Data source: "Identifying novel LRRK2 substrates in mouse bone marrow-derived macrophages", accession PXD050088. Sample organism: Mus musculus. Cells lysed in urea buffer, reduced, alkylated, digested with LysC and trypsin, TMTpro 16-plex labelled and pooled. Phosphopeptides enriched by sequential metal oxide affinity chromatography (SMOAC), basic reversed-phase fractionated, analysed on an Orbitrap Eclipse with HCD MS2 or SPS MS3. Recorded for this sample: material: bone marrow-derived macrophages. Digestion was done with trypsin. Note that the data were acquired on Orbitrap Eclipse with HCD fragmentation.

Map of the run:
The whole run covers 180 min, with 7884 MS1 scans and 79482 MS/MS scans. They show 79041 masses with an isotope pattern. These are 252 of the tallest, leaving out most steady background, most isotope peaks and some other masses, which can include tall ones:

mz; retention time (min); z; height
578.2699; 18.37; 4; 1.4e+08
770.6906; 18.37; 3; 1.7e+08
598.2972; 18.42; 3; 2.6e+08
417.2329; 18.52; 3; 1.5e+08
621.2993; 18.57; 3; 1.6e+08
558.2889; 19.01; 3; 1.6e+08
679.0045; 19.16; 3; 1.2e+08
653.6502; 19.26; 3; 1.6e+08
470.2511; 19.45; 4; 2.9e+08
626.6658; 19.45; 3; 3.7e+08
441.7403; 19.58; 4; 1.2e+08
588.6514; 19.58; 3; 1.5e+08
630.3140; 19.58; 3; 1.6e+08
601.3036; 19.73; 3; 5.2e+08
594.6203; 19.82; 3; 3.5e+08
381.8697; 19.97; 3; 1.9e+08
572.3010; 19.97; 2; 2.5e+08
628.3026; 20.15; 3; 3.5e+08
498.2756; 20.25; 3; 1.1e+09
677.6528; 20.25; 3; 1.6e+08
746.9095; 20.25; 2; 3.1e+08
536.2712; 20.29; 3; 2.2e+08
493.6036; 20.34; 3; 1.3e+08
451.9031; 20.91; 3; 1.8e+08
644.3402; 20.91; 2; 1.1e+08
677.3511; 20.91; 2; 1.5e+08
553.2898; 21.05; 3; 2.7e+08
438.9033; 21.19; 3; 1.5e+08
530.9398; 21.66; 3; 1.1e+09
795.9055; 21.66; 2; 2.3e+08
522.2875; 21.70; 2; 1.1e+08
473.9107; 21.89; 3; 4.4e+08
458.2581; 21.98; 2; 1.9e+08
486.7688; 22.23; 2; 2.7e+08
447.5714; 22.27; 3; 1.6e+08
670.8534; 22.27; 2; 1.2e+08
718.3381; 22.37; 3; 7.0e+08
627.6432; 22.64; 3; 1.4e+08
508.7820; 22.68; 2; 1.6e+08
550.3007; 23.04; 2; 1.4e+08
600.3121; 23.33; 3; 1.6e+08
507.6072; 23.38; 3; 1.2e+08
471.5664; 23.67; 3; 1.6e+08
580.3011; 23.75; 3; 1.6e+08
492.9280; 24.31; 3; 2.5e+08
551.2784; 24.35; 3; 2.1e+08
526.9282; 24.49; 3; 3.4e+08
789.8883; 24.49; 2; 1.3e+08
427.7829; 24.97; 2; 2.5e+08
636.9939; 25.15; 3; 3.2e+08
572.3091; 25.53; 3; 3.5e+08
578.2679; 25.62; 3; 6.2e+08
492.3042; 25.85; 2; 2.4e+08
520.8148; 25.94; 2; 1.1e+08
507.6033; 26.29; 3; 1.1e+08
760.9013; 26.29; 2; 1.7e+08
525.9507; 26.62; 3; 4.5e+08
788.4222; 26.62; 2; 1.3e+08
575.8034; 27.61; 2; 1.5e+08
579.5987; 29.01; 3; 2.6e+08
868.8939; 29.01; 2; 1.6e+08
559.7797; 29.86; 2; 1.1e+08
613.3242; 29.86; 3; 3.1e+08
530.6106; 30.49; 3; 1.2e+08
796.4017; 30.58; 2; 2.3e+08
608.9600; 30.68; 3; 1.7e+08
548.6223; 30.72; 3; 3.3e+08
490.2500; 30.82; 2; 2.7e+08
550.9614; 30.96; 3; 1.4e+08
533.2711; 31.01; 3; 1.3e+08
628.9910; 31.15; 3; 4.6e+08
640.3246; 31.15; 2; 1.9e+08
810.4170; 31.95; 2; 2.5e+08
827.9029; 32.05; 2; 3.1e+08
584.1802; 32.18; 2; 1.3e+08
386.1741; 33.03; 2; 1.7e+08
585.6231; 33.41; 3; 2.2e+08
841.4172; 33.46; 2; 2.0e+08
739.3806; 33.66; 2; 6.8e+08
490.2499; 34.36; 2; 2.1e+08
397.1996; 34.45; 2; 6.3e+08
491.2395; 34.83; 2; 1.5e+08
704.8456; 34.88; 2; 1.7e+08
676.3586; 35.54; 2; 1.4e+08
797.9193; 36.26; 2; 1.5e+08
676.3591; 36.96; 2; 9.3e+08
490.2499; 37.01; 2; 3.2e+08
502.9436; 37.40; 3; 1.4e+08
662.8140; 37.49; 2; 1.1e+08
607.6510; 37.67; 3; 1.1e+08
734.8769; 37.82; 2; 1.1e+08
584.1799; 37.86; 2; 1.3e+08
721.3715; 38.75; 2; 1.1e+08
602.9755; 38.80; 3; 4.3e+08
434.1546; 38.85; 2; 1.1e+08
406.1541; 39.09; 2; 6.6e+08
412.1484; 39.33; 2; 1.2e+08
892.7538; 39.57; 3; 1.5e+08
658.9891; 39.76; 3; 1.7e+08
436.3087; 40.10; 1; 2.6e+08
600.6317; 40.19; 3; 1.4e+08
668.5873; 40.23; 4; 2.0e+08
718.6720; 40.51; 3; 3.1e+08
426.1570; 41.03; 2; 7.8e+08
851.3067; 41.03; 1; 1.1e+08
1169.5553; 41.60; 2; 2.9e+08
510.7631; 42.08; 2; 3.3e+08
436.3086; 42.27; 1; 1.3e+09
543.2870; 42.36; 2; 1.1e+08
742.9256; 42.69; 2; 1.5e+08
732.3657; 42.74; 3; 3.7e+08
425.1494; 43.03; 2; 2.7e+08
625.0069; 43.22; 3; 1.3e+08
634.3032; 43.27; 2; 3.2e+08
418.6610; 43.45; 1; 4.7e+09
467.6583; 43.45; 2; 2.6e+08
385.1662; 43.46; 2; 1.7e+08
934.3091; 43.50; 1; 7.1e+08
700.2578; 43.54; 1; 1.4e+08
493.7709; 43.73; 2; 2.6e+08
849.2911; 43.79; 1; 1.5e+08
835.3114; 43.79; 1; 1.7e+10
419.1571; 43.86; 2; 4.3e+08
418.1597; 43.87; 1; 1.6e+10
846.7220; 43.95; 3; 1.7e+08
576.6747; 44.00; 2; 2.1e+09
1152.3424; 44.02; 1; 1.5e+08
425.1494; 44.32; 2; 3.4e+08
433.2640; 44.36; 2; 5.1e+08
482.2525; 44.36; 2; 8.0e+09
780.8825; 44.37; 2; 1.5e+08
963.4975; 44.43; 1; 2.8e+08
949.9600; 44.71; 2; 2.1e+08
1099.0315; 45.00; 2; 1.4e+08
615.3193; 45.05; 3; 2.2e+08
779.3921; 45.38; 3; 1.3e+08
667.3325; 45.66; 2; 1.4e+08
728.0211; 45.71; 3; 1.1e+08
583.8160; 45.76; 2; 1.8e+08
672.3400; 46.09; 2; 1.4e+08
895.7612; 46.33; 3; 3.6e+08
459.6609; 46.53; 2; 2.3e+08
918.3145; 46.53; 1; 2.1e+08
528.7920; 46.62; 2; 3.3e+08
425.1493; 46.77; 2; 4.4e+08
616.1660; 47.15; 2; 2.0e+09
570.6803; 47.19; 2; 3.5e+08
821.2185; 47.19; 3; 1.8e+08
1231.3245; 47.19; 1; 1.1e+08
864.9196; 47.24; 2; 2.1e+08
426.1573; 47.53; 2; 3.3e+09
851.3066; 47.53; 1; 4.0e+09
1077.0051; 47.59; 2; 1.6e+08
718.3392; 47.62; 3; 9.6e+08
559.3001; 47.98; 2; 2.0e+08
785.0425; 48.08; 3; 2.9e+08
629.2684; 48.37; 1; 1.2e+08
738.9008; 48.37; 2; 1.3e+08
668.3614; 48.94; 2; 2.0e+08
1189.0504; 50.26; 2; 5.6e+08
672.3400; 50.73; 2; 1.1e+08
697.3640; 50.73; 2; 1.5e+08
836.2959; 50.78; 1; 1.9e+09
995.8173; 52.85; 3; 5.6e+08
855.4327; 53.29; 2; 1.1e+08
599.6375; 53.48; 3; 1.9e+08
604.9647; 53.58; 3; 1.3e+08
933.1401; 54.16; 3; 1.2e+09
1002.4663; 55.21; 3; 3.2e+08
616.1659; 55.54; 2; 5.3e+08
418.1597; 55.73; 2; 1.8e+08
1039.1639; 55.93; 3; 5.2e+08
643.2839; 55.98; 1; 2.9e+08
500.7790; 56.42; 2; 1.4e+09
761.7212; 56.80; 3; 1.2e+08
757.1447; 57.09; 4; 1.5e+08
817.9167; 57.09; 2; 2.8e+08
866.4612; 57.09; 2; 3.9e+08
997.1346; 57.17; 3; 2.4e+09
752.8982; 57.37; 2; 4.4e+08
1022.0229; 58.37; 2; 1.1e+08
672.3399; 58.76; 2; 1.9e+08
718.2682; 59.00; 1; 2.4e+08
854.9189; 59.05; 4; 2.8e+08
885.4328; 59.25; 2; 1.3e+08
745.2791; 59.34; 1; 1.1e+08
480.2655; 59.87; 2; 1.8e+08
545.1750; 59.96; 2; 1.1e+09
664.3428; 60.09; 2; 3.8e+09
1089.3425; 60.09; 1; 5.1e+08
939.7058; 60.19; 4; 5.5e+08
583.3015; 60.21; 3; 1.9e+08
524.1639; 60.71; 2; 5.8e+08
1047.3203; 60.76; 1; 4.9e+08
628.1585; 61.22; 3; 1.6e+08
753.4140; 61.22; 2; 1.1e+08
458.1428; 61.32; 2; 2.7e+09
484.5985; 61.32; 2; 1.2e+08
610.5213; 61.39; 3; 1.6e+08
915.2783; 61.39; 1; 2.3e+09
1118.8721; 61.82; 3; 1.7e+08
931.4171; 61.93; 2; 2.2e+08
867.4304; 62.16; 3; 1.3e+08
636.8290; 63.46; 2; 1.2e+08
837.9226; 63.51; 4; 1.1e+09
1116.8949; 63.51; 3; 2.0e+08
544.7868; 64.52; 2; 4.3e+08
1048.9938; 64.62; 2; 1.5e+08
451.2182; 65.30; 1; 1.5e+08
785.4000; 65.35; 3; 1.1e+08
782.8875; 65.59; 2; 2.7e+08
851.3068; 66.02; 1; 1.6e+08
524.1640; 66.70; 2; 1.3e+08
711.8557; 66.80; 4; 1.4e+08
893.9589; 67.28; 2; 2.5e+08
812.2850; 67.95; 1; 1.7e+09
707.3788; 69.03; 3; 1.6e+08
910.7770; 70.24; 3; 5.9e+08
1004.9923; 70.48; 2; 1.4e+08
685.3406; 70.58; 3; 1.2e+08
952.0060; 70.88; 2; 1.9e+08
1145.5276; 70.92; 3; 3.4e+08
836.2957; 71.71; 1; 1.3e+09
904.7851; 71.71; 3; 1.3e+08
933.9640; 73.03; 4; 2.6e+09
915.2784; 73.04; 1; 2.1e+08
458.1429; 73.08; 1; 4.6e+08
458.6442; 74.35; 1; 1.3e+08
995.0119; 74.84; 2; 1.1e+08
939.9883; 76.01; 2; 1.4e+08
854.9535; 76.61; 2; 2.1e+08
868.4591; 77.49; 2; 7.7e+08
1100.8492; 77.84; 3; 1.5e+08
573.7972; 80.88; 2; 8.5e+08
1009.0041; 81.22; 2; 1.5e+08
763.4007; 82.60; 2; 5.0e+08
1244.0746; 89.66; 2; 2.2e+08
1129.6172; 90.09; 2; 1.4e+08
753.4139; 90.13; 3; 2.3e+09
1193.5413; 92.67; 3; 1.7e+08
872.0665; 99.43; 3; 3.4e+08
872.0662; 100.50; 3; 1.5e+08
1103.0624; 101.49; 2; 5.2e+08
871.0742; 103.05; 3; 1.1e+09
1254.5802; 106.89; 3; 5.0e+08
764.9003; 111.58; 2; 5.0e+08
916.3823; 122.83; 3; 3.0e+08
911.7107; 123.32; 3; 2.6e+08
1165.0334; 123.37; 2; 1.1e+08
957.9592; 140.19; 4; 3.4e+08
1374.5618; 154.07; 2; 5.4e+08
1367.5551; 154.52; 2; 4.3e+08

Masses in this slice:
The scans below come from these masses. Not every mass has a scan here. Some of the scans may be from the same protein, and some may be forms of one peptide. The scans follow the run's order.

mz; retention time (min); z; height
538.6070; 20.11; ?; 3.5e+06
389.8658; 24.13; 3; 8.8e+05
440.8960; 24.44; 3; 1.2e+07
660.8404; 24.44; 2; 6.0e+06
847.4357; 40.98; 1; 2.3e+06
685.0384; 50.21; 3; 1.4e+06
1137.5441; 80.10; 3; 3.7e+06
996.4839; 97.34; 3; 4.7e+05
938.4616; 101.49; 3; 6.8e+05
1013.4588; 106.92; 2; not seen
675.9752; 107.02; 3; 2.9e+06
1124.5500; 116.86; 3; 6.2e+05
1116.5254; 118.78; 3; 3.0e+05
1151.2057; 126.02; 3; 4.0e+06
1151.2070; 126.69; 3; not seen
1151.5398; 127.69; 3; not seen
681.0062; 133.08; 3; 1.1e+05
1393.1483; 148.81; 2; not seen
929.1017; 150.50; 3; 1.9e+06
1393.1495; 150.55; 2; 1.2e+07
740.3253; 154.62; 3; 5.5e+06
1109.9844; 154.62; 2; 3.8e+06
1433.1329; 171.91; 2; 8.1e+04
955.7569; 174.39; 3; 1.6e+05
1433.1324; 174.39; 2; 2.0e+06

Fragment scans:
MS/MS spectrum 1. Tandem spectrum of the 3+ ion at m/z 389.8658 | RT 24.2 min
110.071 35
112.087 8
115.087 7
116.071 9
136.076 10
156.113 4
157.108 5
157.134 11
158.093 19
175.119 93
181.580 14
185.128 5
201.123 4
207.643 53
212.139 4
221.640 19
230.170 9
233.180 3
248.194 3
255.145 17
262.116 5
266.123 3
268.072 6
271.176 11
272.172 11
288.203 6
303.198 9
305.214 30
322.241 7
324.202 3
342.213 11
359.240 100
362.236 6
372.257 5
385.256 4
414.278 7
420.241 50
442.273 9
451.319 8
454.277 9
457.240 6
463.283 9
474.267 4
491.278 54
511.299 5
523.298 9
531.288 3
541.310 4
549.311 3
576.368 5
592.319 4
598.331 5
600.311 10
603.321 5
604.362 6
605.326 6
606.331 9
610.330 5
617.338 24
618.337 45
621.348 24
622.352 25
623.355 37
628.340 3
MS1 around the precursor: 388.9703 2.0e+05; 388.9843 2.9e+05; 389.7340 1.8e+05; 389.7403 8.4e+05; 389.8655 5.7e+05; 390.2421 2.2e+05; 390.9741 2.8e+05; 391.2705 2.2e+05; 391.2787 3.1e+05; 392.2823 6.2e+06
Possible sequences:
* (+304.21)-HS(+79.97)SSLPR: 40%
* (+304.21)-HSS(+79.97)SLPR: 30%
* (+304.21)-HSSS(+79.97)LPR: 25%
The doubt is over which residue is modified.
Source protein: Adenomatous polyposis coli protein (Apc, B2RUG9)
Matched peaks under the best match:
ion	m/z
y1+	175.119
imm. H	110.071
intact tag	305.214
y1-NH3+	158.093
b1++	221.640
y2-NH3+	255.145
y2+	272.172
y4-H2O+	454.277
b1+	442.273
imm. R-NH3	112.087
a1+	414.278
b2-H3PO4+	511.299
b3-H3PO4+	598.331
y1-H2O+	157.108
y3+	385.256
y5-H2O+	541.310
y6-H3PO4+	628.340

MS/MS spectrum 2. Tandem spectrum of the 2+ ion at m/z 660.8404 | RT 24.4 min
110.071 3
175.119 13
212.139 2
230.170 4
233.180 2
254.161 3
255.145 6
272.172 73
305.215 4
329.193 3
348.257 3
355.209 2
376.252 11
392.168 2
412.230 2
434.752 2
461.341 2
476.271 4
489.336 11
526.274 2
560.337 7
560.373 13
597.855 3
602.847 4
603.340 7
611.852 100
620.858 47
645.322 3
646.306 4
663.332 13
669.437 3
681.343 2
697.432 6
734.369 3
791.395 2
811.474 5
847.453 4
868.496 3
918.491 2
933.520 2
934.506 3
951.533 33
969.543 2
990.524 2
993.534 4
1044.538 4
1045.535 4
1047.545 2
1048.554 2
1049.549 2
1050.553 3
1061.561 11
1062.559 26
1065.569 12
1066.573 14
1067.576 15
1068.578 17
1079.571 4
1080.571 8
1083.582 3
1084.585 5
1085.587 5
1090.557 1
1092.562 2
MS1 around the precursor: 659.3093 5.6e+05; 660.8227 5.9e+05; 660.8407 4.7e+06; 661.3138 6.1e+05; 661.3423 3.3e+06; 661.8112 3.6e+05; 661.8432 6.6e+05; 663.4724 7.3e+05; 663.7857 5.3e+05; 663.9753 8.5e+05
Possible sequences:
* (+304.21)-ALAHNGT(+79.97)PR: 99%
Source protein: Ras-related GTP-binding protein C (Rragc, Q99K70)
Matched peaks:
ion	m/z
precursor-H3PO4++	611.852
y2+	272.172
b7-H3PO4+	951.533
b3+	560.373
y1+	175.119
y6-H3PO4+	663.332
b1+	376.252
b2+	489.336
b4+	697.432
y2-NH3+	255.145
b5+	811.474
intact tag	305.215
y8-H3PO4+	847.453
b7-H3PO4++	476.271
a1+	348.257
a4+	669.437
y2-H2O+	254.161
imm. H	110.071
y7-H3PO4+	734.369
b6+	868.496
y3-H3PO4+	355.209
y4-H3PO4+	412.230
a2+	461.341
y5-H3PO4+	526.274
b6++	434.752

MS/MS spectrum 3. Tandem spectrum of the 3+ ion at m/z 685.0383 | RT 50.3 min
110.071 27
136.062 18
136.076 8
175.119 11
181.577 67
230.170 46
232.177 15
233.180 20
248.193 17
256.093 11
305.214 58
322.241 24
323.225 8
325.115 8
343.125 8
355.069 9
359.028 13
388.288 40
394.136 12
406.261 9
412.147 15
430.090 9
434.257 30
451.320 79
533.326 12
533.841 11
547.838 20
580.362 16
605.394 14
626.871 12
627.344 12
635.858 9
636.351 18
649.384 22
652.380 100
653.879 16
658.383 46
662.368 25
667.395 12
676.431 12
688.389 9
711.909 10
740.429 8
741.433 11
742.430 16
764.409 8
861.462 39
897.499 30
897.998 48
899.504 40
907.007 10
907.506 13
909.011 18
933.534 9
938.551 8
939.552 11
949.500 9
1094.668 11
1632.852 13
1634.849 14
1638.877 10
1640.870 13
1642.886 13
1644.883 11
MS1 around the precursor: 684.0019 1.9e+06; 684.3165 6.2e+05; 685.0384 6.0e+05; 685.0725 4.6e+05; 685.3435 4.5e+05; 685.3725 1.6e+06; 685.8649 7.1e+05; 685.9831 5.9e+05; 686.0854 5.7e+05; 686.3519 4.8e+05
Possible sequences:
* (+304.21)-EVEK(+304.21)PDS(+79.97)EK(+304.21): 99%
Source protein: Adenomatous polyposis coli protein (Apc, B2RUG9)
Matched peaks:
ion	m/z
precursor-H3PO4+++	652.380
y1+	451.320
intact tag	305.214
y5-H3PO4+	861.462
b1+	434.257
b3+	662.368
y3-H3PO4+	649.384
b4++	547.838
b6++	653.879
y2+	580.362
b2+	533.326
b4+	1094.668
y7-H3PO4++	711.909
b7-H3PO4++	688.389
a1+	406.261
y4-H3PO4+	764.409

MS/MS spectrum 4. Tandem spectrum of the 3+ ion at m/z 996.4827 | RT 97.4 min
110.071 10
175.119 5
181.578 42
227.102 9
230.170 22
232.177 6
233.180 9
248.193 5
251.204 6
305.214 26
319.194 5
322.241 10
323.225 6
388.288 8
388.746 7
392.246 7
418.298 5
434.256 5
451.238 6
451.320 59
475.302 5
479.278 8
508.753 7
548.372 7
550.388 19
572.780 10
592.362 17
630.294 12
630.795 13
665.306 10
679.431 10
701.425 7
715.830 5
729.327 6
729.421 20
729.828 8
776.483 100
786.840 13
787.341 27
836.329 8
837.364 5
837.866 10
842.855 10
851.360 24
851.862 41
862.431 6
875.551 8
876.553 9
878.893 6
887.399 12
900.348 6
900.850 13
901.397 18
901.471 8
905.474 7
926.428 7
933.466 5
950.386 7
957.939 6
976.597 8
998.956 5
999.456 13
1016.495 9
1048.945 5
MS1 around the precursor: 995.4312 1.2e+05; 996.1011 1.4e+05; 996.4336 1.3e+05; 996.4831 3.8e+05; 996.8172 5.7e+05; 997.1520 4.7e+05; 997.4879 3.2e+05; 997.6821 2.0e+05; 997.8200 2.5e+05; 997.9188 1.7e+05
Possible sequences:
* (+304.21)-SSLHGDDQDS(+79.97)EDEVLTVPEVK(+304.21): 99%
Source protein: Cation-independent mannose-6-phosphate receptor (Igf2r, Q07113)
Matched peaks:
ion	m/z
y4+	776.483
y1+	451.320
b13-H3PO4++ isotope	851.862
intact tag	305.214
b13-H3PO4++	851.360
b4+	729.421
y2+	550.388
b3+	592.362
b9++ isotope	630.795
b12-H3PO4++	786.840
b9++	630.294
y3+	679.431
imm. H	110.071
b8++	572.780
b7+	1016.495
int(PE)	227.102
y5+ isotope	876.553
b2+	479.278
y5+	875.551
b6+	901.471
y6+	976.597
b11-H3PO4++ isotope	729.828
b1+	392.246
y4++	388.746
b7++	508.753
a4+	701.425
b6++	451.238
b11-H3PO4++	729.327
b13++	900.348

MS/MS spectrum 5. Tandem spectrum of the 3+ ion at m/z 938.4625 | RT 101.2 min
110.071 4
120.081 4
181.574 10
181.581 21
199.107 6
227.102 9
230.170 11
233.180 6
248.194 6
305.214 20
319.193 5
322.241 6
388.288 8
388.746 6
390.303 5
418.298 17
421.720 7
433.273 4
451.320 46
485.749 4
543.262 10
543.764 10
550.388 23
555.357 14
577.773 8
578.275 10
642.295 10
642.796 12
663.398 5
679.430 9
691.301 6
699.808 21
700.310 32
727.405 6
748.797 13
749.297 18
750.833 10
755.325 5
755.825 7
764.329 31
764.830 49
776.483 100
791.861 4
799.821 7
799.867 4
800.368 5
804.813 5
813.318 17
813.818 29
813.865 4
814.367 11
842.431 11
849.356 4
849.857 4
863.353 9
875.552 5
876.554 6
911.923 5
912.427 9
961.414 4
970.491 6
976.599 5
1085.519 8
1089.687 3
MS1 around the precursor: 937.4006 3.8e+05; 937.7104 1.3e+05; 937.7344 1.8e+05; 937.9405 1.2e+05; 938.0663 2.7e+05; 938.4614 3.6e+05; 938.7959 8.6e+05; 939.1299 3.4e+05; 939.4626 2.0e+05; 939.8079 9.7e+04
Compared with scan 4, this peptide measures about 174.06 Da lighter. The peaks in common include that scan's y1+, y2+, y3+, y4+, y4++, y5+ and y6+. Shifted by that mass, divided by the ion's charge: that scan's b3+ to 418.298 (b1+ here), b4+ to 555.357 (b2+ here), b6+ to 727.405 (b4+ here), b7+ to 842.431 (b5+ here), b7++ to 421.720 (b5++ here).
Possible sequences:
* (+304.21)-LHGDDQDS(+79.97)EDEVLTVPEVK(+304.21): 99%
Source protein: Cation-independent mannose-6-phosphate receptor (Igf2r, Q07113)
Matched peaks:
ion	m/z
y4+	776.483
b11-H3PO4++ isotope	764.830
y1+	451.320
b10-H3PO4++ isotope	700.310
b11-H3PO4++	764.329
b11++ isotope	813.818
y2+	550.388
b10-H3PO4++	699.808
intact tag	305.214
b10++ isotope	749.297
b1+	418.298
b11++	813.318
b2+	555.357
b10++	748.797
b9-H3PO4++ isotope	642.796
b5+	842.431
b9-H3PO4++	642.295
b8-H3PO4++ isotope	578.275
b7++ isotope	543.764
b7++	543.262
y3+	679.430
int(PE)	227.102
b7+	1085.519
b8-H3PO4++	577.773
b5++	421.720
b4+	727.405
b6+	970.491
y4++	388.746
int(PE-CO)	199.107
a1+	390.303
y5+	875.552
y6+	976.599
imm. H	110.071
b6++	485.749
b12-H3PO4++	813.865
b14-NH3++	961.414
y7+	1089.687

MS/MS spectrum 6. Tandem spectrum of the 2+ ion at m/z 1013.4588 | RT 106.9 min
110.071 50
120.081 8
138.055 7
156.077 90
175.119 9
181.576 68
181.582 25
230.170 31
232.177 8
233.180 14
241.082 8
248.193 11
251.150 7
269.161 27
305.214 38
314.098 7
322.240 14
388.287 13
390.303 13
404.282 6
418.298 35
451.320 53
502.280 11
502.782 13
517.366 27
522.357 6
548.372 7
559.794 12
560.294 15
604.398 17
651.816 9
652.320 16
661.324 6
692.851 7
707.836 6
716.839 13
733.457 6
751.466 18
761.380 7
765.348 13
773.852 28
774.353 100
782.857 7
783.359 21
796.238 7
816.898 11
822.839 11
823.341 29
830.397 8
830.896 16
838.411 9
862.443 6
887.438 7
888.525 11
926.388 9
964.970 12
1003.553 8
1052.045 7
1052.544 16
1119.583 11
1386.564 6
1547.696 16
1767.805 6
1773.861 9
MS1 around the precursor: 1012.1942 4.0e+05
Possible sequences:
* (+304.21)-LVSFHDDS(+79.97)DEDLLH: 99%
Source protein: Cation-independent mannose-6-phosphate receptor (Igf2r, Q07113)
Matched peaks:
ion	m/z
y1+	156.077
imm. H	110.071
intact tag	305.214
b1+	418.298
b11-H3PO4++	773.852
y2+	269.161
b2+	517.366
b4+	751.466
b3+	604.398
b12-H3PO4++ isotope	830.896
b7++ isotope	560.294
a1+	390.303
b7++	559.794
b11++	822.839
b5+	888.525
b9-H3PO4++	651.816
b12-H3PO4++	830.397
imm. F	120.081
b6+	1003.553
y2-H2O+	251.150
b4-H2O+	733.457

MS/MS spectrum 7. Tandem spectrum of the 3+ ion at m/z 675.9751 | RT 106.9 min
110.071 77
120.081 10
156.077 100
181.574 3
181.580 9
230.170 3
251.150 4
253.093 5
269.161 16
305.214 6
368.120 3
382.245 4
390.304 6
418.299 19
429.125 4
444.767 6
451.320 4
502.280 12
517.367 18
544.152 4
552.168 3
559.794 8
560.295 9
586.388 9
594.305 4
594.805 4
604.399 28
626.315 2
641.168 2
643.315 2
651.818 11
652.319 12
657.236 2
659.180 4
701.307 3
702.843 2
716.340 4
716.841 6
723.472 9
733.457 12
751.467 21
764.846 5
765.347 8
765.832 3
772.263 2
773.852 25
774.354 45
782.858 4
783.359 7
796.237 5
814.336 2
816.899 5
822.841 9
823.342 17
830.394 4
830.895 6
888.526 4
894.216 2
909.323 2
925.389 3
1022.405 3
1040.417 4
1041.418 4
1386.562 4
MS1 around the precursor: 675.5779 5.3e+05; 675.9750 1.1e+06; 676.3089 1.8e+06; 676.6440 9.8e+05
The same neutral mass as scan 6, in a different charge state and at about the same time. Recurring here: that scan's b2+, b3+, b4+, b5+, b7++, b11++, y1+ and y2+.
Possible sequences:
* (+304.21)-LVSFHDDS(+79.97)DEDLLH: 99%
Source protein: Cation-independent mannose-6-phosphate receptor (Igf2r, Q07113)
Matched peaks:
ion	m/z
y1+	156.077
imm. H	110.071
b11-H3PO4++ isotope	774.354
b3+	604.399
b11-H3PO4++	773.852
b4+	751.467
b1+	418.299
b2+	517.367
b11++ isotope	823.342
y2+	269.161
b9-H3PO4++ isotope	652.319
b6++	502.280
b4-H2O+	733.457
b9-H3PO4++	651.818
imm. F	120.081
b11++	822.841
a4+	723.472
b3-H2O+	586.388
b7++ isotope	560.295
b7++	559.794
intact tag	305.214
b10-H3PO4++ isotope	716.841
b5++	444.767
b12-H3PO4++ isotope	830.895
a1+	390.304
int(HD)	253.093
b5+	888.526
y2-H2O+	251.150
b8-H3PO4++ isotope	594.805
y9-H3PO4+ isotope	1041.418
b8-H3PO4++	594.305
y3+	382.245
y9-H3PO4+	1040.417
b10-H3PO4++	716.340
b12-H3PO4++	830.394
int(HDD)	368.120
y8-H3PO4+	925.389
y5+	626.315
precursor-H3PO4+++	643.315

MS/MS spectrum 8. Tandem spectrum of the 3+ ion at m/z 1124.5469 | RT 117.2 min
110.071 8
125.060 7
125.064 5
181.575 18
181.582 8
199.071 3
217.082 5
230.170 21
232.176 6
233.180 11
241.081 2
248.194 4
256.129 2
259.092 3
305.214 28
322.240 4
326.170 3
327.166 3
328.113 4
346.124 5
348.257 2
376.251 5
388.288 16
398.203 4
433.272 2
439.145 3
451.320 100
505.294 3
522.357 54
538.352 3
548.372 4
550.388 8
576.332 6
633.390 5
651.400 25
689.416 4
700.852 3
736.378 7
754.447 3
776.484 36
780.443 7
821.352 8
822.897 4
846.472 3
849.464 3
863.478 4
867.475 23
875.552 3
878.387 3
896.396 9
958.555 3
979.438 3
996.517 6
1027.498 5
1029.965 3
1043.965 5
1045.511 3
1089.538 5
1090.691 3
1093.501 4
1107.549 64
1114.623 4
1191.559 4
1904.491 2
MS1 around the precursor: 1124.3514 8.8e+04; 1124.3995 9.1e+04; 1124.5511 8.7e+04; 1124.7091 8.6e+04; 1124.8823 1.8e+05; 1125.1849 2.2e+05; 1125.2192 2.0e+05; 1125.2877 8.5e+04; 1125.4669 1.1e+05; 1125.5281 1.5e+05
Compared with scan 4, this peptide measures about 384.19 Da heavier. Recurring here: that scan's y1+, y2+, y4+ and y5+. Shifted by that mass, divided by the ion's charge: that scan's b2+ to 863.478 (b6+ here), b7++ to 700.852 (b11++ here).
Possible sequences:
* (+304.21)-AEALSSLHGDDQDSEDEVLT(+79.97)VPEVK(+304.21): 55%
* (+304.21)-AEALSSLHGDDQDS(+79.97)EDEVLTVPEVK(+304.21): 35%
The doubt is over which residue is modified.
Source protein: Cation-independent mannose-6-phosphate receptor (Igf2r, Q07113)
Matched peaks under the best match:
ion	m/z
y1+	451.320
y4+	776.484
intact tag	305.214
y2+	550.388
imm. H	110.071
b3+	576.332
b1+	376.251
b6+	863.478
b4+	689.416
int(VPE)	326.170
b2+	505.294
b7-H2O+	958.555
b16-NH3++	979.438
y5+	875.552
b11++	700.852
a1+	348.257

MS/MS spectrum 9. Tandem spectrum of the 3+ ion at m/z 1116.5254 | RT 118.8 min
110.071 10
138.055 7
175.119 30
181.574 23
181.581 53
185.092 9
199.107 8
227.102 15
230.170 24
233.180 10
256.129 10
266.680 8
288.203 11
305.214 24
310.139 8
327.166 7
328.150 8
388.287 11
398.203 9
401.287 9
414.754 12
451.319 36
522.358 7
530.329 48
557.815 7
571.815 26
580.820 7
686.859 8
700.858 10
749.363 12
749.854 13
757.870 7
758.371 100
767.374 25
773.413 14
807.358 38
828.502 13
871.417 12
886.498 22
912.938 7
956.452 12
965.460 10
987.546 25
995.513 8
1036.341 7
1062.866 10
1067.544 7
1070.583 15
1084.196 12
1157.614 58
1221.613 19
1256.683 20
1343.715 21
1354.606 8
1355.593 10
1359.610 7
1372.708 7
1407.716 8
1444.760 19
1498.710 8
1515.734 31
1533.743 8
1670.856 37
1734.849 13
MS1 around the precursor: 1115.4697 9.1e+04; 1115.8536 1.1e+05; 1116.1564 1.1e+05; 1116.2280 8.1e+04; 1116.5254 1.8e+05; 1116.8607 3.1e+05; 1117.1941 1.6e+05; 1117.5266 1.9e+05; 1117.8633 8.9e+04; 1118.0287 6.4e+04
Possible sequences:
* (+304.21)-ARLNS(+79.97)ANEEEDPETSVSM(+15.99)TLQDEILR: 99%
Source protein: WD repeat-containing protein 3 (Wdr3, Q8BHB4)
Matched peaks:
ion	m/z
b11-H3PO4++	758.371
y10-CH4SO+	1157.614
y4+	530.329
b11++	807.358
y15-CH4SO+	1670.856
b11-H3PO4+	1515.734
y1+	175.119
b8-H3PO4++	571.815
y8+	987.546
intact tag	305.214
y7+	886.498
y12-CH4SO+	1343.715
y11-CH4SO+	1256.683
y13-CH4SO+	1444.760
y10+	1221.613
int(PE)	227.102
y9-CH4SO+	1070.583
y6+	773.413
b5-H3PO4+	828.502
y15+	1734.849
b13-H3PO4++	871.417
b5-H3PO4++	414.754
y2+	288.203
b15-H3PO4++	965.460
b10-H3PO4++	700.858
y3+	401.287
int(PET-H2O)	310.139
int(PET)	328.150
int(PE-CO)	199.107
y12+	1407.716
b2++	266.680
y24-H3PO4++	1359.610

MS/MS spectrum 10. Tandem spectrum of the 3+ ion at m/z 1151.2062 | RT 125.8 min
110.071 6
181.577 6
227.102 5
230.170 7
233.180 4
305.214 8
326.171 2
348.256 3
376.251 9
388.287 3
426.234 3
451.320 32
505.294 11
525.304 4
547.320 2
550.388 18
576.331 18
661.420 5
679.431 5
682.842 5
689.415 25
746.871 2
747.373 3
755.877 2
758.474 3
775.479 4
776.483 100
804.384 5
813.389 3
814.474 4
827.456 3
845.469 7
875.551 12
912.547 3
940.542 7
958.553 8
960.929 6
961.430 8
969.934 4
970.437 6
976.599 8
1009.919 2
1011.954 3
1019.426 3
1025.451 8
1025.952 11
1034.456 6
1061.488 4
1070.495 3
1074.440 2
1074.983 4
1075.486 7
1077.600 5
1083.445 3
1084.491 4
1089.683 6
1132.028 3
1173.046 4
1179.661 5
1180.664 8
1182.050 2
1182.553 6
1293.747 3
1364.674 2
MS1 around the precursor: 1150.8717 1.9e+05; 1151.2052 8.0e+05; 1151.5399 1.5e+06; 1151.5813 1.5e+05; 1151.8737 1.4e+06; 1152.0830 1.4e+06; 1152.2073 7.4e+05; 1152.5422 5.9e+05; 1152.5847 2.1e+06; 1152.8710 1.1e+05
Compared with scan 4, the neutral mass is about 464.17 Da heavier. The peaks in common include that scan's y1+, y2+, y3+, y4+, y5+ and y6+.
Possible sequences:
* (+304.21)-AEALSS(+79.97)LHGDDQDS(+79.97)EDEVLTVPEVK(+304.21): 60%
* (+304.21)-AEALS(+79.97)SLHGDDQDS(+79.97)EDEVLTVPEVK(+304.21): 35%
The doubt is over which residue is modified.
Source protein: Cation-independent mannose-6-phosphate receptor (Igf2r, Q07113)
Matched peaks under the best match:
ion	m/z
y4+	776.483
y1+	451.320
b4+	689.415
b3+	576.331
y2+	550.388
y5+	875.551
b2+	505.294
b1+	376.251
y6+	976.599
b7-H3PO4+	958.553
intact tag	305.214
b6-H3PO4+	845.469
y7+	1089.683
imm. H	110.071
y3+	679.431
int(PE)	227.102
y3-H2O+	661.420
b17-H3PO4++	1083.445
y4-H2O+	758.474
a1+	348.256
b13-H3PO4++	813.389
int(VPE)	326.171
b12-H3PO4++	755.877

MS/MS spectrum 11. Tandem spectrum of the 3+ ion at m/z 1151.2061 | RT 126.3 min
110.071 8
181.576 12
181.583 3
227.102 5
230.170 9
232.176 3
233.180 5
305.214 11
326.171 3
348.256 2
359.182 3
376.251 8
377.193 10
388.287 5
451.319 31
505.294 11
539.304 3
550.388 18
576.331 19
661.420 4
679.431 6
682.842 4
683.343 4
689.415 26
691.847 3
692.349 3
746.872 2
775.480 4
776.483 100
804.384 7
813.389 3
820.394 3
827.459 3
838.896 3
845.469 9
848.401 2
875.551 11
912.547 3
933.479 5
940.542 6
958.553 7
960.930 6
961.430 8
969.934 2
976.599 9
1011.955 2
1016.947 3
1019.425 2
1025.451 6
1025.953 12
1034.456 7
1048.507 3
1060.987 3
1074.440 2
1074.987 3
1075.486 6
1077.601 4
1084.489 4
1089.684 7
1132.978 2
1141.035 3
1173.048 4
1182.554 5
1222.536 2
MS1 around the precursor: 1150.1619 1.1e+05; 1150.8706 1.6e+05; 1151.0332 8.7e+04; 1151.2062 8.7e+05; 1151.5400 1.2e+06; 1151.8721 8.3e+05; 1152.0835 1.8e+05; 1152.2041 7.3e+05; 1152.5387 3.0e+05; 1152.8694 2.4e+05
Relative to scan 4, this peptide measures about 464.17 Da heavier. Shared peaks include scan 4's y1+, y2+, y3+, y4+, y5+ and y6+.
Possible sequences:
* (+304.21)-AEALSS(+79.97)LHGDDQDS(+79.97)EDEVLTVPEVK(+304.21): 60%
* (+304.21)-AEALS(+79.97)SLHGDDQDS(+79.97)EDEVLTVPEVK(+304.21): 35%
The doubt is over which residue is modified.
Source protein: Cation-independent mannose-6-phosphate receptor (Igf2r, Q07113)
Matched peaks under the best match:
ion	m/z
y4+	776.483
y1+	451.319
b4+	689.415
b3+	576.331
y2+	550.388
y5+	875.551
b2+	505.294
intact tag	305.214
b6-H3PO4+	845.469
y6+	976.599
b1+	376.251
imm. H	110.071
b7-H3PO4+	958.553
y7+	1089.684
y3+	679.431
int(PE)	227.102
y3-H2O+	661.420
b11-H3PO4++ isotope	692.349
int(VPE)	326.171
b13-H3PO4++	813.389
b11-H3PO4++	691.847
a1+	348.256
b18-H3PO4++	1132.978

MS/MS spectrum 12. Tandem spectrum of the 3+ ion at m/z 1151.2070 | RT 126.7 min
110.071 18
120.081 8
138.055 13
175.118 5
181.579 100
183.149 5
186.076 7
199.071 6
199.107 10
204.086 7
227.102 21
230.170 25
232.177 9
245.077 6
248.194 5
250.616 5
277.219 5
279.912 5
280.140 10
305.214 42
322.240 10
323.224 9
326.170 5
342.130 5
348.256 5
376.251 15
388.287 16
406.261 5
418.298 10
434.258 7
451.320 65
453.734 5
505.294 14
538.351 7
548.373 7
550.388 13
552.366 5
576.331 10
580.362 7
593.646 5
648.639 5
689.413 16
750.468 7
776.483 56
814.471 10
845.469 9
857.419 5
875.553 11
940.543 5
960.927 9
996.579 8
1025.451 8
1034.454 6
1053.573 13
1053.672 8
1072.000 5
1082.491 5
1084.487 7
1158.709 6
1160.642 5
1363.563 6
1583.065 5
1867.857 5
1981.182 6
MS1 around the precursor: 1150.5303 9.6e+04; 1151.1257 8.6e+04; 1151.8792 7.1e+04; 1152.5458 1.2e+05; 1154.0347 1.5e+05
Possible sequences:
* (+304.21)-AEALS(+79.97)SLHGDDQDS(+79.97)EDEVLTVPEVK(+304.21): 30%
* (+304.21)-AEALSS(+79.97)LHGDDQDS(+79.97)EDEVLTVPEVK(+304.21): 25%
* (+304.21)-AEALS(+79.97)SLHGDDQDSEDEVLT(+79.97)VPEVK(+304.21): 10%
* (+304.21)-AEALSS(+79.97)LHGDDQDSEDEVLT(+79.97)VPEVK(+304.21): 10%
The doubt is over which residue is modified.
Source protein: Cation-independent mannose-6-phosphate receptor (Igf2r, Q07113), if the peptide is right
Matched peaks under the best match:
ion	m/z
y1+	451.320
y4+	776.483
intact tag	305.214
imm. H	110.071
b4+	689.413
b1+	376.251
b2+	505.294
y2+	550.388
y5+	875.553
b3+	576.331
b6-H3PO4+	845.469
a1+	348.256
int(VPE)	326.170

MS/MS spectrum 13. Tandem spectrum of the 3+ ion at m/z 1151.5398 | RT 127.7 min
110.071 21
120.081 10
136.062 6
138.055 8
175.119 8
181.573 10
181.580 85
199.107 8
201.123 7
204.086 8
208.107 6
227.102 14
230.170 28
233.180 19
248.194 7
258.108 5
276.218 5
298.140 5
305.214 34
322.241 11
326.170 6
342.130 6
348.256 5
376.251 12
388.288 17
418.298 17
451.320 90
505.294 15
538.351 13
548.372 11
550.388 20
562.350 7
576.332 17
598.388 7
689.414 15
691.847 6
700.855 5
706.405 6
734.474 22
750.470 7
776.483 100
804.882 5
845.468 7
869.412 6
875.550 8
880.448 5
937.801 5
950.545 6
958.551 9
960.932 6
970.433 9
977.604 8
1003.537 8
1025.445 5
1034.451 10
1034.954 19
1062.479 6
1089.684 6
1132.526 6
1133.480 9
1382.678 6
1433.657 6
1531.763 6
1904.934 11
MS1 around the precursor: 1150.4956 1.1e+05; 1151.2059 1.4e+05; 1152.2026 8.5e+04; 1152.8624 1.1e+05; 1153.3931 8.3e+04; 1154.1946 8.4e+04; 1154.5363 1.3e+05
Possible sequences:
* (+304.21)-AEALSS(+79.97)LHGDDQDS(+79.97)EDEVLTVPEVK(+304.21) with an M+1 precursor: 50%
* (+304.21)-AEALS(+79.97)SLHGDDQDS(+79.97)EDEVLTVPEVK(+304.21) with an M+1 precursor: 45%
The doubt is over which residue is modified.
Source protein: Cation-independent mannose-6-phosphate receptor (Igf2r, Q07113)
Matched peaks under the best match:
ion	m/z
y4+	776.483
y1+	451.320
intact tag	305.214
imm. H	110.071
y2+	550.388
b3+	576.332
b4+	689.414
b2+	505.294
b1+	376.251
b7-H3PO4+	958.551
y5+	875.550
b6-H3PO4+	845.468
b11-H3PO4+	1382.678
y7+	1089.684
int(VPE)	326.170
b11-H3PO4++	691.847
a1+	348.256

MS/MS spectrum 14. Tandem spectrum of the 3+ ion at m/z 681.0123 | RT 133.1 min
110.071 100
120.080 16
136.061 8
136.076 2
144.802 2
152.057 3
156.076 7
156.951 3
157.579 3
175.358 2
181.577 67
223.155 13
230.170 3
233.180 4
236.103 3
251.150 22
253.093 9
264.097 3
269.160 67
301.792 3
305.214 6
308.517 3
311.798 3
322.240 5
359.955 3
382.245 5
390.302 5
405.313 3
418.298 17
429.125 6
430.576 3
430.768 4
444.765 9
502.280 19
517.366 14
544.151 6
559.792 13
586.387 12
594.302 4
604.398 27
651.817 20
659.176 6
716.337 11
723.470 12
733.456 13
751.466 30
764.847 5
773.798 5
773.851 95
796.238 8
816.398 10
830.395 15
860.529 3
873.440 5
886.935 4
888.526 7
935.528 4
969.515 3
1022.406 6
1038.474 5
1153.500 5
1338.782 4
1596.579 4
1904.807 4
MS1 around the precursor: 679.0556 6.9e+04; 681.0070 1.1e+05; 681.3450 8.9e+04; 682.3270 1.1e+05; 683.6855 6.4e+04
Compared with scan 7, this peptide measures about 15.11 Da heavier. Shared peaks include that scan's b1+, b2+, b3+, b4+, b5+, b5++, b6++ and b7++. Moved by the same mass, divided by the ion's charge: scan 7's b11++ to 830.395 (b12++ here).
Possible sequences:
* (+304.21)-LVSFHDDS(-18.01)DEDLLHI: 90%
Source protein: Cation-independent mannose-6-phosphate receptor (Igf2r, Q07113)
Matched peaks:
ion	m/z
imm. H	110.071
b11++	773.851
y2+	269.160
b4+	751.466
b3+	604.398
y2-H2O+	251.150
b9++	651.817
b6++	502.280
b1+	418.298
imm. F	120.080
b12++	830.395
b2+	517.366
b7++	559.792
b4-H2O+	733.456
a4+	723.470
b3-H2O+	586.387
b10++	716.337
int(HD)	253.093
b5++	444.765
b5+	888.526
intact tag	305.214
int(DS(-18.01)DE)	429.125
y3+	382.245
y10+	1153.500
a1+	390.302
b11-H2O++	764.847
y9+	1038.474
b13++	886.935
b8++	594.302
a5+	860.529

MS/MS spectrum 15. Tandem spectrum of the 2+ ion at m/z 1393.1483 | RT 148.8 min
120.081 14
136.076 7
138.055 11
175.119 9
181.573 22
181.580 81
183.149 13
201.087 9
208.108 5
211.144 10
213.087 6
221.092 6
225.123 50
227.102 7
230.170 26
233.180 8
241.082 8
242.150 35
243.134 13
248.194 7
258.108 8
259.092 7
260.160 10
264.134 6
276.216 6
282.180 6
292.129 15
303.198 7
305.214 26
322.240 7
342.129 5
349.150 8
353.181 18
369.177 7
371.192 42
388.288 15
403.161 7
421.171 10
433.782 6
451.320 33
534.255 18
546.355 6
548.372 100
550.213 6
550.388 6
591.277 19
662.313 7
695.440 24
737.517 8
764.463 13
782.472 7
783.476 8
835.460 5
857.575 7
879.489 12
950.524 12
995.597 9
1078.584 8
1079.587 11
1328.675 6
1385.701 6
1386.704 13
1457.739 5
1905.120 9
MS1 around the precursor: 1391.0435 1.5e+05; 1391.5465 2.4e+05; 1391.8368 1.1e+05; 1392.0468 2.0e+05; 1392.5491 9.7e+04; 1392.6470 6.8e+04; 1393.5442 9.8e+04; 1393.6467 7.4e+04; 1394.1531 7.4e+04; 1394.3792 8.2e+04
Possible sequences:
* (+42.01)-SLQYGAEETPLAGSYGAADS(+79.97)FPK(+304.21): 99%
Source protein: Ras-related GTP-binding protein C (Rragc, Q99K70)
Matched peaks:
ion	m/z
y2+	548.372
b2-H2O+	225.123
b3+	371.192
int(LQ)	242.150
y1+	451.320
intact tag	305.214
y3+	695.440
b5+	591.277
b4+	534.255
b3-H2O+	353.181
int(QY)	292.129
imm. F	120.081
y4-H3PO4+	764.463
int(PL-CO)	183.149
b2+	243.134
y5-H3PO4+	879.489
y6-H3PO4+	950.524
int(PL)	211.144
int(YGAE)	421.171
int(AE)	201.087
int(QYG)	349.150
y8-H3PO4+	1078.584
int(GAE)	258.108
int(EE-H2O)	241.082
int(EE)	259.092
b6+	662.313
imm. Y	136.076
int(YG)	221.092
y11-H3PO4+	1385.701
int(QY-CO)	264.134
int(PLA)	282.180
y10-H3PO4+	1328.675

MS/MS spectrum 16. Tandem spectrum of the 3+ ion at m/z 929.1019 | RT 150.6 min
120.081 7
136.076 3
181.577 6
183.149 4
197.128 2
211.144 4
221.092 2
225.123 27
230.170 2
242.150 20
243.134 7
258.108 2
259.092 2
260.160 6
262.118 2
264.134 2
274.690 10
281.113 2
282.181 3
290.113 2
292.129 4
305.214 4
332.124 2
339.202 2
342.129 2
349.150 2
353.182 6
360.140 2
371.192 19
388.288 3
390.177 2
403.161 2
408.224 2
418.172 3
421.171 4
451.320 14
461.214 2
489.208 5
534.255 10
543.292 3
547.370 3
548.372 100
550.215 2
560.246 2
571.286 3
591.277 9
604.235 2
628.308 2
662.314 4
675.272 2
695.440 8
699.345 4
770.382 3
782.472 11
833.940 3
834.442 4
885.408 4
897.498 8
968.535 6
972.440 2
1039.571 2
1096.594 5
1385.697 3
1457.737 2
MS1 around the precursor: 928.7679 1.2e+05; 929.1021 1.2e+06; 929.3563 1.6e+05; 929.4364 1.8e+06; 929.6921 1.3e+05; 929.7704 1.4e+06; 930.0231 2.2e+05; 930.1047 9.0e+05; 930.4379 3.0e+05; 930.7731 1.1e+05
The same neutral mass as scan 15, at another charge, but 2 min later. A modification may sit on another residue here, which would move the fragments between the two sites. Shared peaks include scan 15's b2+, b3+, b4+, b5+, b6+, y1+, y2+ and y3+.
Possible sequences:
* (+42.01)-SLQYGAEETPLAGS(+79.97)YGAADSFPK(+304.21): 85%
* (+42.01)-SLQYGAEET(+79.97)PLAGSYGAADSFPK(+304.21): 10%
The doubt is over which residue is modified.
Source protein: Ras-related GTP-binding protein C (Rragc, Q99K70)
Matched peaks under the best match:
ion	m/z
y2+	548.372
b2-H2O+	225.123
int(LQ)	242.150
b3+	371.192
y1+	451.320
y4+	782.472
b4+	534.255
y2++	274.690
b5+	591.277
y3+	695.440
y5+	897.498
imm. F	120.081
b2+	243.134
b3-H2O+	353.182
y6+	968.535
y8+	1096.594
y14-H3PO4++ isotope	834.442
b6+	662.314
int(PL-CO)	183.149
int(QY)	292.129
int(PL)	211.144
intact tag	305.214
int(YGAE)	421.171
imm. Y	136.076
int(PLA)	282.181
y11-H3PO4+	1385.697
y14-H3PO4++	833.940
int(GAE)	258.108
int(QYG)	349.150
y7+	1039.571
int(EE)	259.092
int(PLAG)	339.202
int(QY-CO)	264.134
int(EET)	360.140
int(EET-H2O)	342.129
int(YG)	221.092

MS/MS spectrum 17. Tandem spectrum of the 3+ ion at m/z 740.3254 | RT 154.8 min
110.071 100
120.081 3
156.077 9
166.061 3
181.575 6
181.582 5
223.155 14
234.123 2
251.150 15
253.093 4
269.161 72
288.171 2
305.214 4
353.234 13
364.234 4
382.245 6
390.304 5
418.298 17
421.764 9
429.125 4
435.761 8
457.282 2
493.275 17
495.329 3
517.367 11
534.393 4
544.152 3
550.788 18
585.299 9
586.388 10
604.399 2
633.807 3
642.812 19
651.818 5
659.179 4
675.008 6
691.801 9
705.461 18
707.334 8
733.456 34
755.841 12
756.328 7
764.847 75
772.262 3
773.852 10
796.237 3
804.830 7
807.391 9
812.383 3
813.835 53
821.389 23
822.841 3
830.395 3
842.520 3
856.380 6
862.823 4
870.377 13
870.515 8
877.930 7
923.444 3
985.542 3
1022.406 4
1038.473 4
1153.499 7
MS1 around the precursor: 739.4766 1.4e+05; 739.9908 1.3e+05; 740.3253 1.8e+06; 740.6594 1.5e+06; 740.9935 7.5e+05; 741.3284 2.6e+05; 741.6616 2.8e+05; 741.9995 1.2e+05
Compared with scan 14, this peptide measures about 177.94 Da heavier. The peaks in common include that scan's b1+, b2+, y2+ and y3+. Shifted by that mass, divided by the ion's charge: that scan's b11++ to 862.823.
Possible sequences:
* (+304.21)-LVS(+79.97)FHDDS(+79.97)DEDLLHI: 99%
Source protein: Cation-independent mannose-6-phosphate receptor (Igf2r, Q07113)
Matched peaks:
ion	m/z
imm. H	110.071
y2+	269.161
b11-H3PO4++	813.835
b4-H3PO4+	733.456
b7-H3PO4++	550.788
b1+	418.298
b6-H3PO4++	493.275
y2-H2O+	251.150
b12-H3PO4++	870.377
b2+	517.367
b3-H3PO4+	586.388
b9-H3PO4++	691.801
b5-H3PO4+	870.515
b5-H3PO4++	435.761
b10-H3PO4++	756.328
y10-H3PO4+	1153.499
y3+	382.245
a1+	390.304
b11++	862.823
y9-H3PO4+	1038.473
intact tag	305.214
int(HD)	253.093
y3-H2O+	364.234
b6-H3PO4+	985.542
imm. F	120.081
y4+	495.329
y8-H3PO4+	923.444

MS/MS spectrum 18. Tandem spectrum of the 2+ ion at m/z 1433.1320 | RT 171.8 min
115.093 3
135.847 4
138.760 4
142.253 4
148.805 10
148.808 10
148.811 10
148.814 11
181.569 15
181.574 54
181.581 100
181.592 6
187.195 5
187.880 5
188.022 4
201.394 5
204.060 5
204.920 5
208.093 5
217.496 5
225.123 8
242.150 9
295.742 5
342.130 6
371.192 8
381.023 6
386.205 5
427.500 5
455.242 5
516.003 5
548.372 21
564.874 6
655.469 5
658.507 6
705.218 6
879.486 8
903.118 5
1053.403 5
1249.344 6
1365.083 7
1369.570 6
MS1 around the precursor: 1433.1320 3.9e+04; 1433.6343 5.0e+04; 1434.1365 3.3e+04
Possible sequences:
* (+42.01)-SLQYGAEETPLAGS(+79.97)YGAADS(+79.97)FPK(+304.21): 25%
* (+42.01)-SLQYGAEETPLAGSY(+79.97)GAADS(+79.97)FPK(+304.21): 20%
* (+42.01)-SLQYGAEET(+79.97)PLAGSYGAADS(+79.97)FPK(+304.21): 10%
The doubt is over which residue is modified.
Source protein: Ras-related GTP-binding protein C (Rragc, Q99K70), if the peptide is right
Matched peaks under the best match:
ion	m/z
y2+	548.372
b3+	371.192
b2-H2O+	225.123
y5-H3PO4+	879.486

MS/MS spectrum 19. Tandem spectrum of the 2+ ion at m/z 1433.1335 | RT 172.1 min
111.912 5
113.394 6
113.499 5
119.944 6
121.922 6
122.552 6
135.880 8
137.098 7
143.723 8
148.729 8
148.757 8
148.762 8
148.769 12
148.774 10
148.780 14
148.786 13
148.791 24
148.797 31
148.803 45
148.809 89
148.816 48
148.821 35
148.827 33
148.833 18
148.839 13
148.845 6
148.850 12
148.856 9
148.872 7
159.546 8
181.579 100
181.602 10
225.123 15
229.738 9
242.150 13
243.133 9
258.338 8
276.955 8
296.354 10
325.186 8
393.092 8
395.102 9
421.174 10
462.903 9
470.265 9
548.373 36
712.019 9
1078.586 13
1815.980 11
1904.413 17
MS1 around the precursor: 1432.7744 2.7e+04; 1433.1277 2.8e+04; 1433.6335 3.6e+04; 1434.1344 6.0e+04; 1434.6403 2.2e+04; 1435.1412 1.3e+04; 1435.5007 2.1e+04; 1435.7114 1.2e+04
Possible sequences:
* (+42.01)-SLQYGAEETPLAGS(+79.97)YGAADS(+79.97)FPK(+304.21): 30%
* (+42.01)-SLQYGAEETPLAGSY(+79.97)GAADS(+79.97)FPK(+304.21): 20%
* (+42.01)-SLQYGAEET(+79.97)PLAGSYGAADS(+79.97)FPK(+304.21): 5%
The doubt is over which residue is modified.
Source protein: Ras-related GTP-binding protein C (Rragc, Q99K70), if the peptide is right
Matched peaks under the best match:
ion	m/z
y2+	548.373
b2-H2O+	225.123
y8-H3PO4+	1078.586
b2+	243.133

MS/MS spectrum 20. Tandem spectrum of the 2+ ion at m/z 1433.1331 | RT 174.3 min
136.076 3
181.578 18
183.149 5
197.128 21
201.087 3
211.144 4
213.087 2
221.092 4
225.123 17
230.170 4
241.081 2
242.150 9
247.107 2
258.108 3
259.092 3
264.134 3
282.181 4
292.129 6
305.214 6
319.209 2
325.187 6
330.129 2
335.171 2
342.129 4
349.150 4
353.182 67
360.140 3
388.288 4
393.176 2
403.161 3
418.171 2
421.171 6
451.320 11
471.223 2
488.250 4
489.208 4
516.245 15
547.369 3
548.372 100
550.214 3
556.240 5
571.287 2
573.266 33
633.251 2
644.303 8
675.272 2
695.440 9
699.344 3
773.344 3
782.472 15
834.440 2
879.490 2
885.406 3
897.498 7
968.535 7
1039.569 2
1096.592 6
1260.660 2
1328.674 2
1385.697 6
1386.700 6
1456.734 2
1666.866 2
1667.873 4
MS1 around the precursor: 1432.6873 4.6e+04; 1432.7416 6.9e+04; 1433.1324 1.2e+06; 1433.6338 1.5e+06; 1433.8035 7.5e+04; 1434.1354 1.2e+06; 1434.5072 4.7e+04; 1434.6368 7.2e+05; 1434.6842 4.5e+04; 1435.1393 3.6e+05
Relative to scan 16, this peptide measures about 79.97 Da heavier. The peaks in common include scan 16's y1+, y2+, y3+, y4+, y5+, y6+, y7+ and y8+.
Possible sequences:
* (+42.01)-S(+79.97)LQYGAEETPLAGS(+79.97)YGAADSFPK(+304.21): 99%
Source protein: Ras-related GTP-binding protein C (Rragc, Q99K70)
Matched peaks:
ion	m/z
y2+	548.372
b3-H3PO4+	353.182
b5-H3PO4+	573.266
b2-H3PO4+	225.123
y4+	782.472
b4-H3PO4+	516.245
y1+	451.320
y3+	695.440
int(LQ)	242.150
b6-H3PO4+	644.303
y6+	968.535
y5+	897.498
int(YGAE)	421.171
y8+	1096.592
int(QY)	292.129
intact tag	305.214
y11-H3PO4+	1385.697
y11-H3PO4+ isotope	1386.700
int(PL-CO)	183.149
int(EET-H2O)	342.129
y14-H3PO4+ isotope	1667.873
int(PLA)	282.181
int(PL)	211.144
int(QYG)	349.150
int(YG)	221.092
int(EE)	259.092
int(GAE)	258.108
int(QY-CO)	264.134
b7-H3PO4+	773.344
int(AE)	201.087
int(EET)	360.140
imm. Y	136.076
y12-H3PO4+	1456.734
y14-H3PO4+	1666.866
int(EE-H2O)	241.081
y10-H3PO4+	1328.674
y7+	1039.569
y5-H2O+	879.490
int(AEE)	330.129

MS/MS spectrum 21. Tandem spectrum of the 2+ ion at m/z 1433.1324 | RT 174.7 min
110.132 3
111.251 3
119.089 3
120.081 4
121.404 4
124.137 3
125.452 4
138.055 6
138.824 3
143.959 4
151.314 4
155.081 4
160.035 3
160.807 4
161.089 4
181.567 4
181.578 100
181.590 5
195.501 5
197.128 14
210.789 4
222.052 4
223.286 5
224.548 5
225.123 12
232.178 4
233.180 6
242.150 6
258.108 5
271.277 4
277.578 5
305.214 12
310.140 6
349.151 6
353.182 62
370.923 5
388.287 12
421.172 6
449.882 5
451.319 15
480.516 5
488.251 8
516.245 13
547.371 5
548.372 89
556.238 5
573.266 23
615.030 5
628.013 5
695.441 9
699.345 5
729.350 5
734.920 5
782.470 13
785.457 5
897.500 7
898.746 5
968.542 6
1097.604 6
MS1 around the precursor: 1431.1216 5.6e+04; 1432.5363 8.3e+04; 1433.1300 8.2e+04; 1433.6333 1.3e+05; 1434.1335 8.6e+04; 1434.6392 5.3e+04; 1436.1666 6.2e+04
The same precursor as scan 20 and at about the same time. Recurring here: scan 20's y1+, y2+, y3+, y4+, y5+ and y6+.
Possible sequences:
* (+42.01)-S(+79.97)LQYGAEETPLAGS(+79.97)YGAADSFPK(+304.21): 60%
* (+42.01)-S(+79.97)LQYGAEET(+79.97)PLAGSYGAADSFPK(+304.21): 15%
* (+42.01)-S(+79.97)LQYGAEETPLAGSY(+79.97)GAADSFPK(+304.21): 15%
The doubt is over which residue is modified.
Source protein: Ras-related GTP-binding protein C (Rragc, Q99K70)
Matched peaks under the best match:
ion	m/z
y2+	548.372
b3-H3PO4+	353.182
b5-H3PO4+	573.266
y1+	451.319
b4-H3PO4+	516.245
y4+	782.470
intact tag	305.214
b2-H3PO4+	225.123
y3+	695.441
y5+	897.500
int(QYG)	349.151
int(LQ)	242.150
y6+	968.542
int(YGAE)	421.172
int(GAE)	258.108
imm. F	120.081

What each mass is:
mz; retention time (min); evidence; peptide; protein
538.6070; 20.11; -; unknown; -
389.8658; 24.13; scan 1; (+304.21)-HS(+79.97)SSLPR (site uncertain); Apc
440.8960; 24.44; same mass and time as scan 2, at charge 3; (+304.21)-ALAHNGT(+79.97)PR; Rragc
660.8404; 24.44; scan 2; (+304.21)-ALAHNGT(+79.97)PR; Rragc
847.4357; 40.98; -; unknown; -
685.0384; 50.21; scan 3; (+304.21)-EVEK(+304.21)PDS(+79.97)EK(+304.21); Apc
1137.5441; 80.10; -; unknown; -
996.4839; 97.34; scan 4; (+304.21)-SSLHGDDQDS(+79.97)EDEVLTVPEVK(+304.21); Igf2r
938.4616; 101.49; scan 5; (+304.21)-LHGDDQDS(+79.97)EDEVLTVPEVK(+304.21); Igf2r
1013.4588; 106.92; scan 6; (+304.21)-LVSFHDDS(+79.97)DEDLLH; Igf2r
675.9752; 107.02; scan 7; (+304.21)-LVSFHDDS(+79.97)DEDLLH; Igf2r
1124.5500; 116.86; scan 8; (+304.21)-AEALSSLHGDDQDSEDEVLT(+79.97)VPEVK(+304.21) (site uncertain); Igf2r
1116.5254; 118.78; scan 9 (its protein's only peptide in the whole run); (+304.21)-ARLNS(+79.97)ANEEEDPETSVSM(+15.99)TLQDEILR; Wdr3 (rests on one peptide)
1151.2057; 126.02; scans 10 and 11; (+304.21)-AEALSS(+79.97)LHGDDQDS(+79.97)EDEVLTVPEVK(+304.21) (site uncertain); Igf2r
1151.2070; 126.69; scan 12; (+304.21)-AEALS(+79.97)SLHGDDQDS(+79.97)EDEVLTVPEVK(+304.21) (only a guess); Igf2r, if the peptide is right
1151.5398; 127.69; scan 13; (+304.21)-AEALSS(+79.97)LHGDDQDS(+79.97)EDEVLTVPEVK(+304.21) with an M+1 precursor (site uncertain); Igf2r
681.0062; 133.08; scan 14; (+304.21)-LVSFHDDS(-18.01)DEDLLHI; Igf2r
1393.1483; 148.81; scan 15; (+42.01)-SLQYGAEETPLAGSYGAADS(+79.97)FPK(+304.21); Rragc
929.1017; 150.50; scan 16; (+42.01)-SLQYGAEETPLAGS(+79.97)YGAADSFPK(+304.21) (site uncertain); Rragc
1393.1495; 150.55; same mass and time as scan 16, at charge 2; (+42.01)-SLQYGAEETPLAGS(+79.97)YGAADSFPK(+304.21) (site uncertain); Rragc
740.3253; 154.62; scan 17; (+304.21)-LVS(+79.97)FHDDS(+79.97)DEDLLHI; Igf2r
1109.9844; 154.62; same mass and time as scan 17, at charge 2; (+304.21)-LVS(+79.97)FHDDS(+79.97)DEDLLHI; Igf2r
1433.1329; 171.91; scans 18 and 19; (+42.01)-SLQYGAEETPLAGS(+79.97)YGAADS(+79.97)FPK(+304.21) (only a guess); Rragc, if the peptide is right
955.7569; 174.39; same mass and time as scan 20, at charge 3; (+42.01)-S(+79.97)LQYGAEETPLAGS(+79.97)YGAADSFPK(+304.21); Rragc
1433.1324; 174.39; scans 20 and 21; (+42.01)-S(+79.97)LQYGAEETPLAGS(+79.97)YGAADSFPK(+304.21); Rragc

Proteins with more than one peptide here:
- Scans 1 and 3: 2 peptides of Adenomatous polyposis coli protein (Apc, B2RUG9). These scans cover residues 1551-1559 and 2554-2560 of its 2842 residues.
- Scans 2, 15, 16, 20 and 21: 2 peptides of Ras-related GTP-binding protein C (Rragc, Q99K70). These scans cover residues 2-24 and 387-395 of its 398 residues. Scans 18 and 19 may belong here too.
- Scans 4, 5, 6, 7, 8, 10, 11, 13, 14 and 17: 5 peptides of Cation-independent mannose-6-phosphate receptor (Igf2r, Q07113). These scans cover residues 2388-2412 and 2469-2483 of its 2483 residues. Scan 12 may belong here too.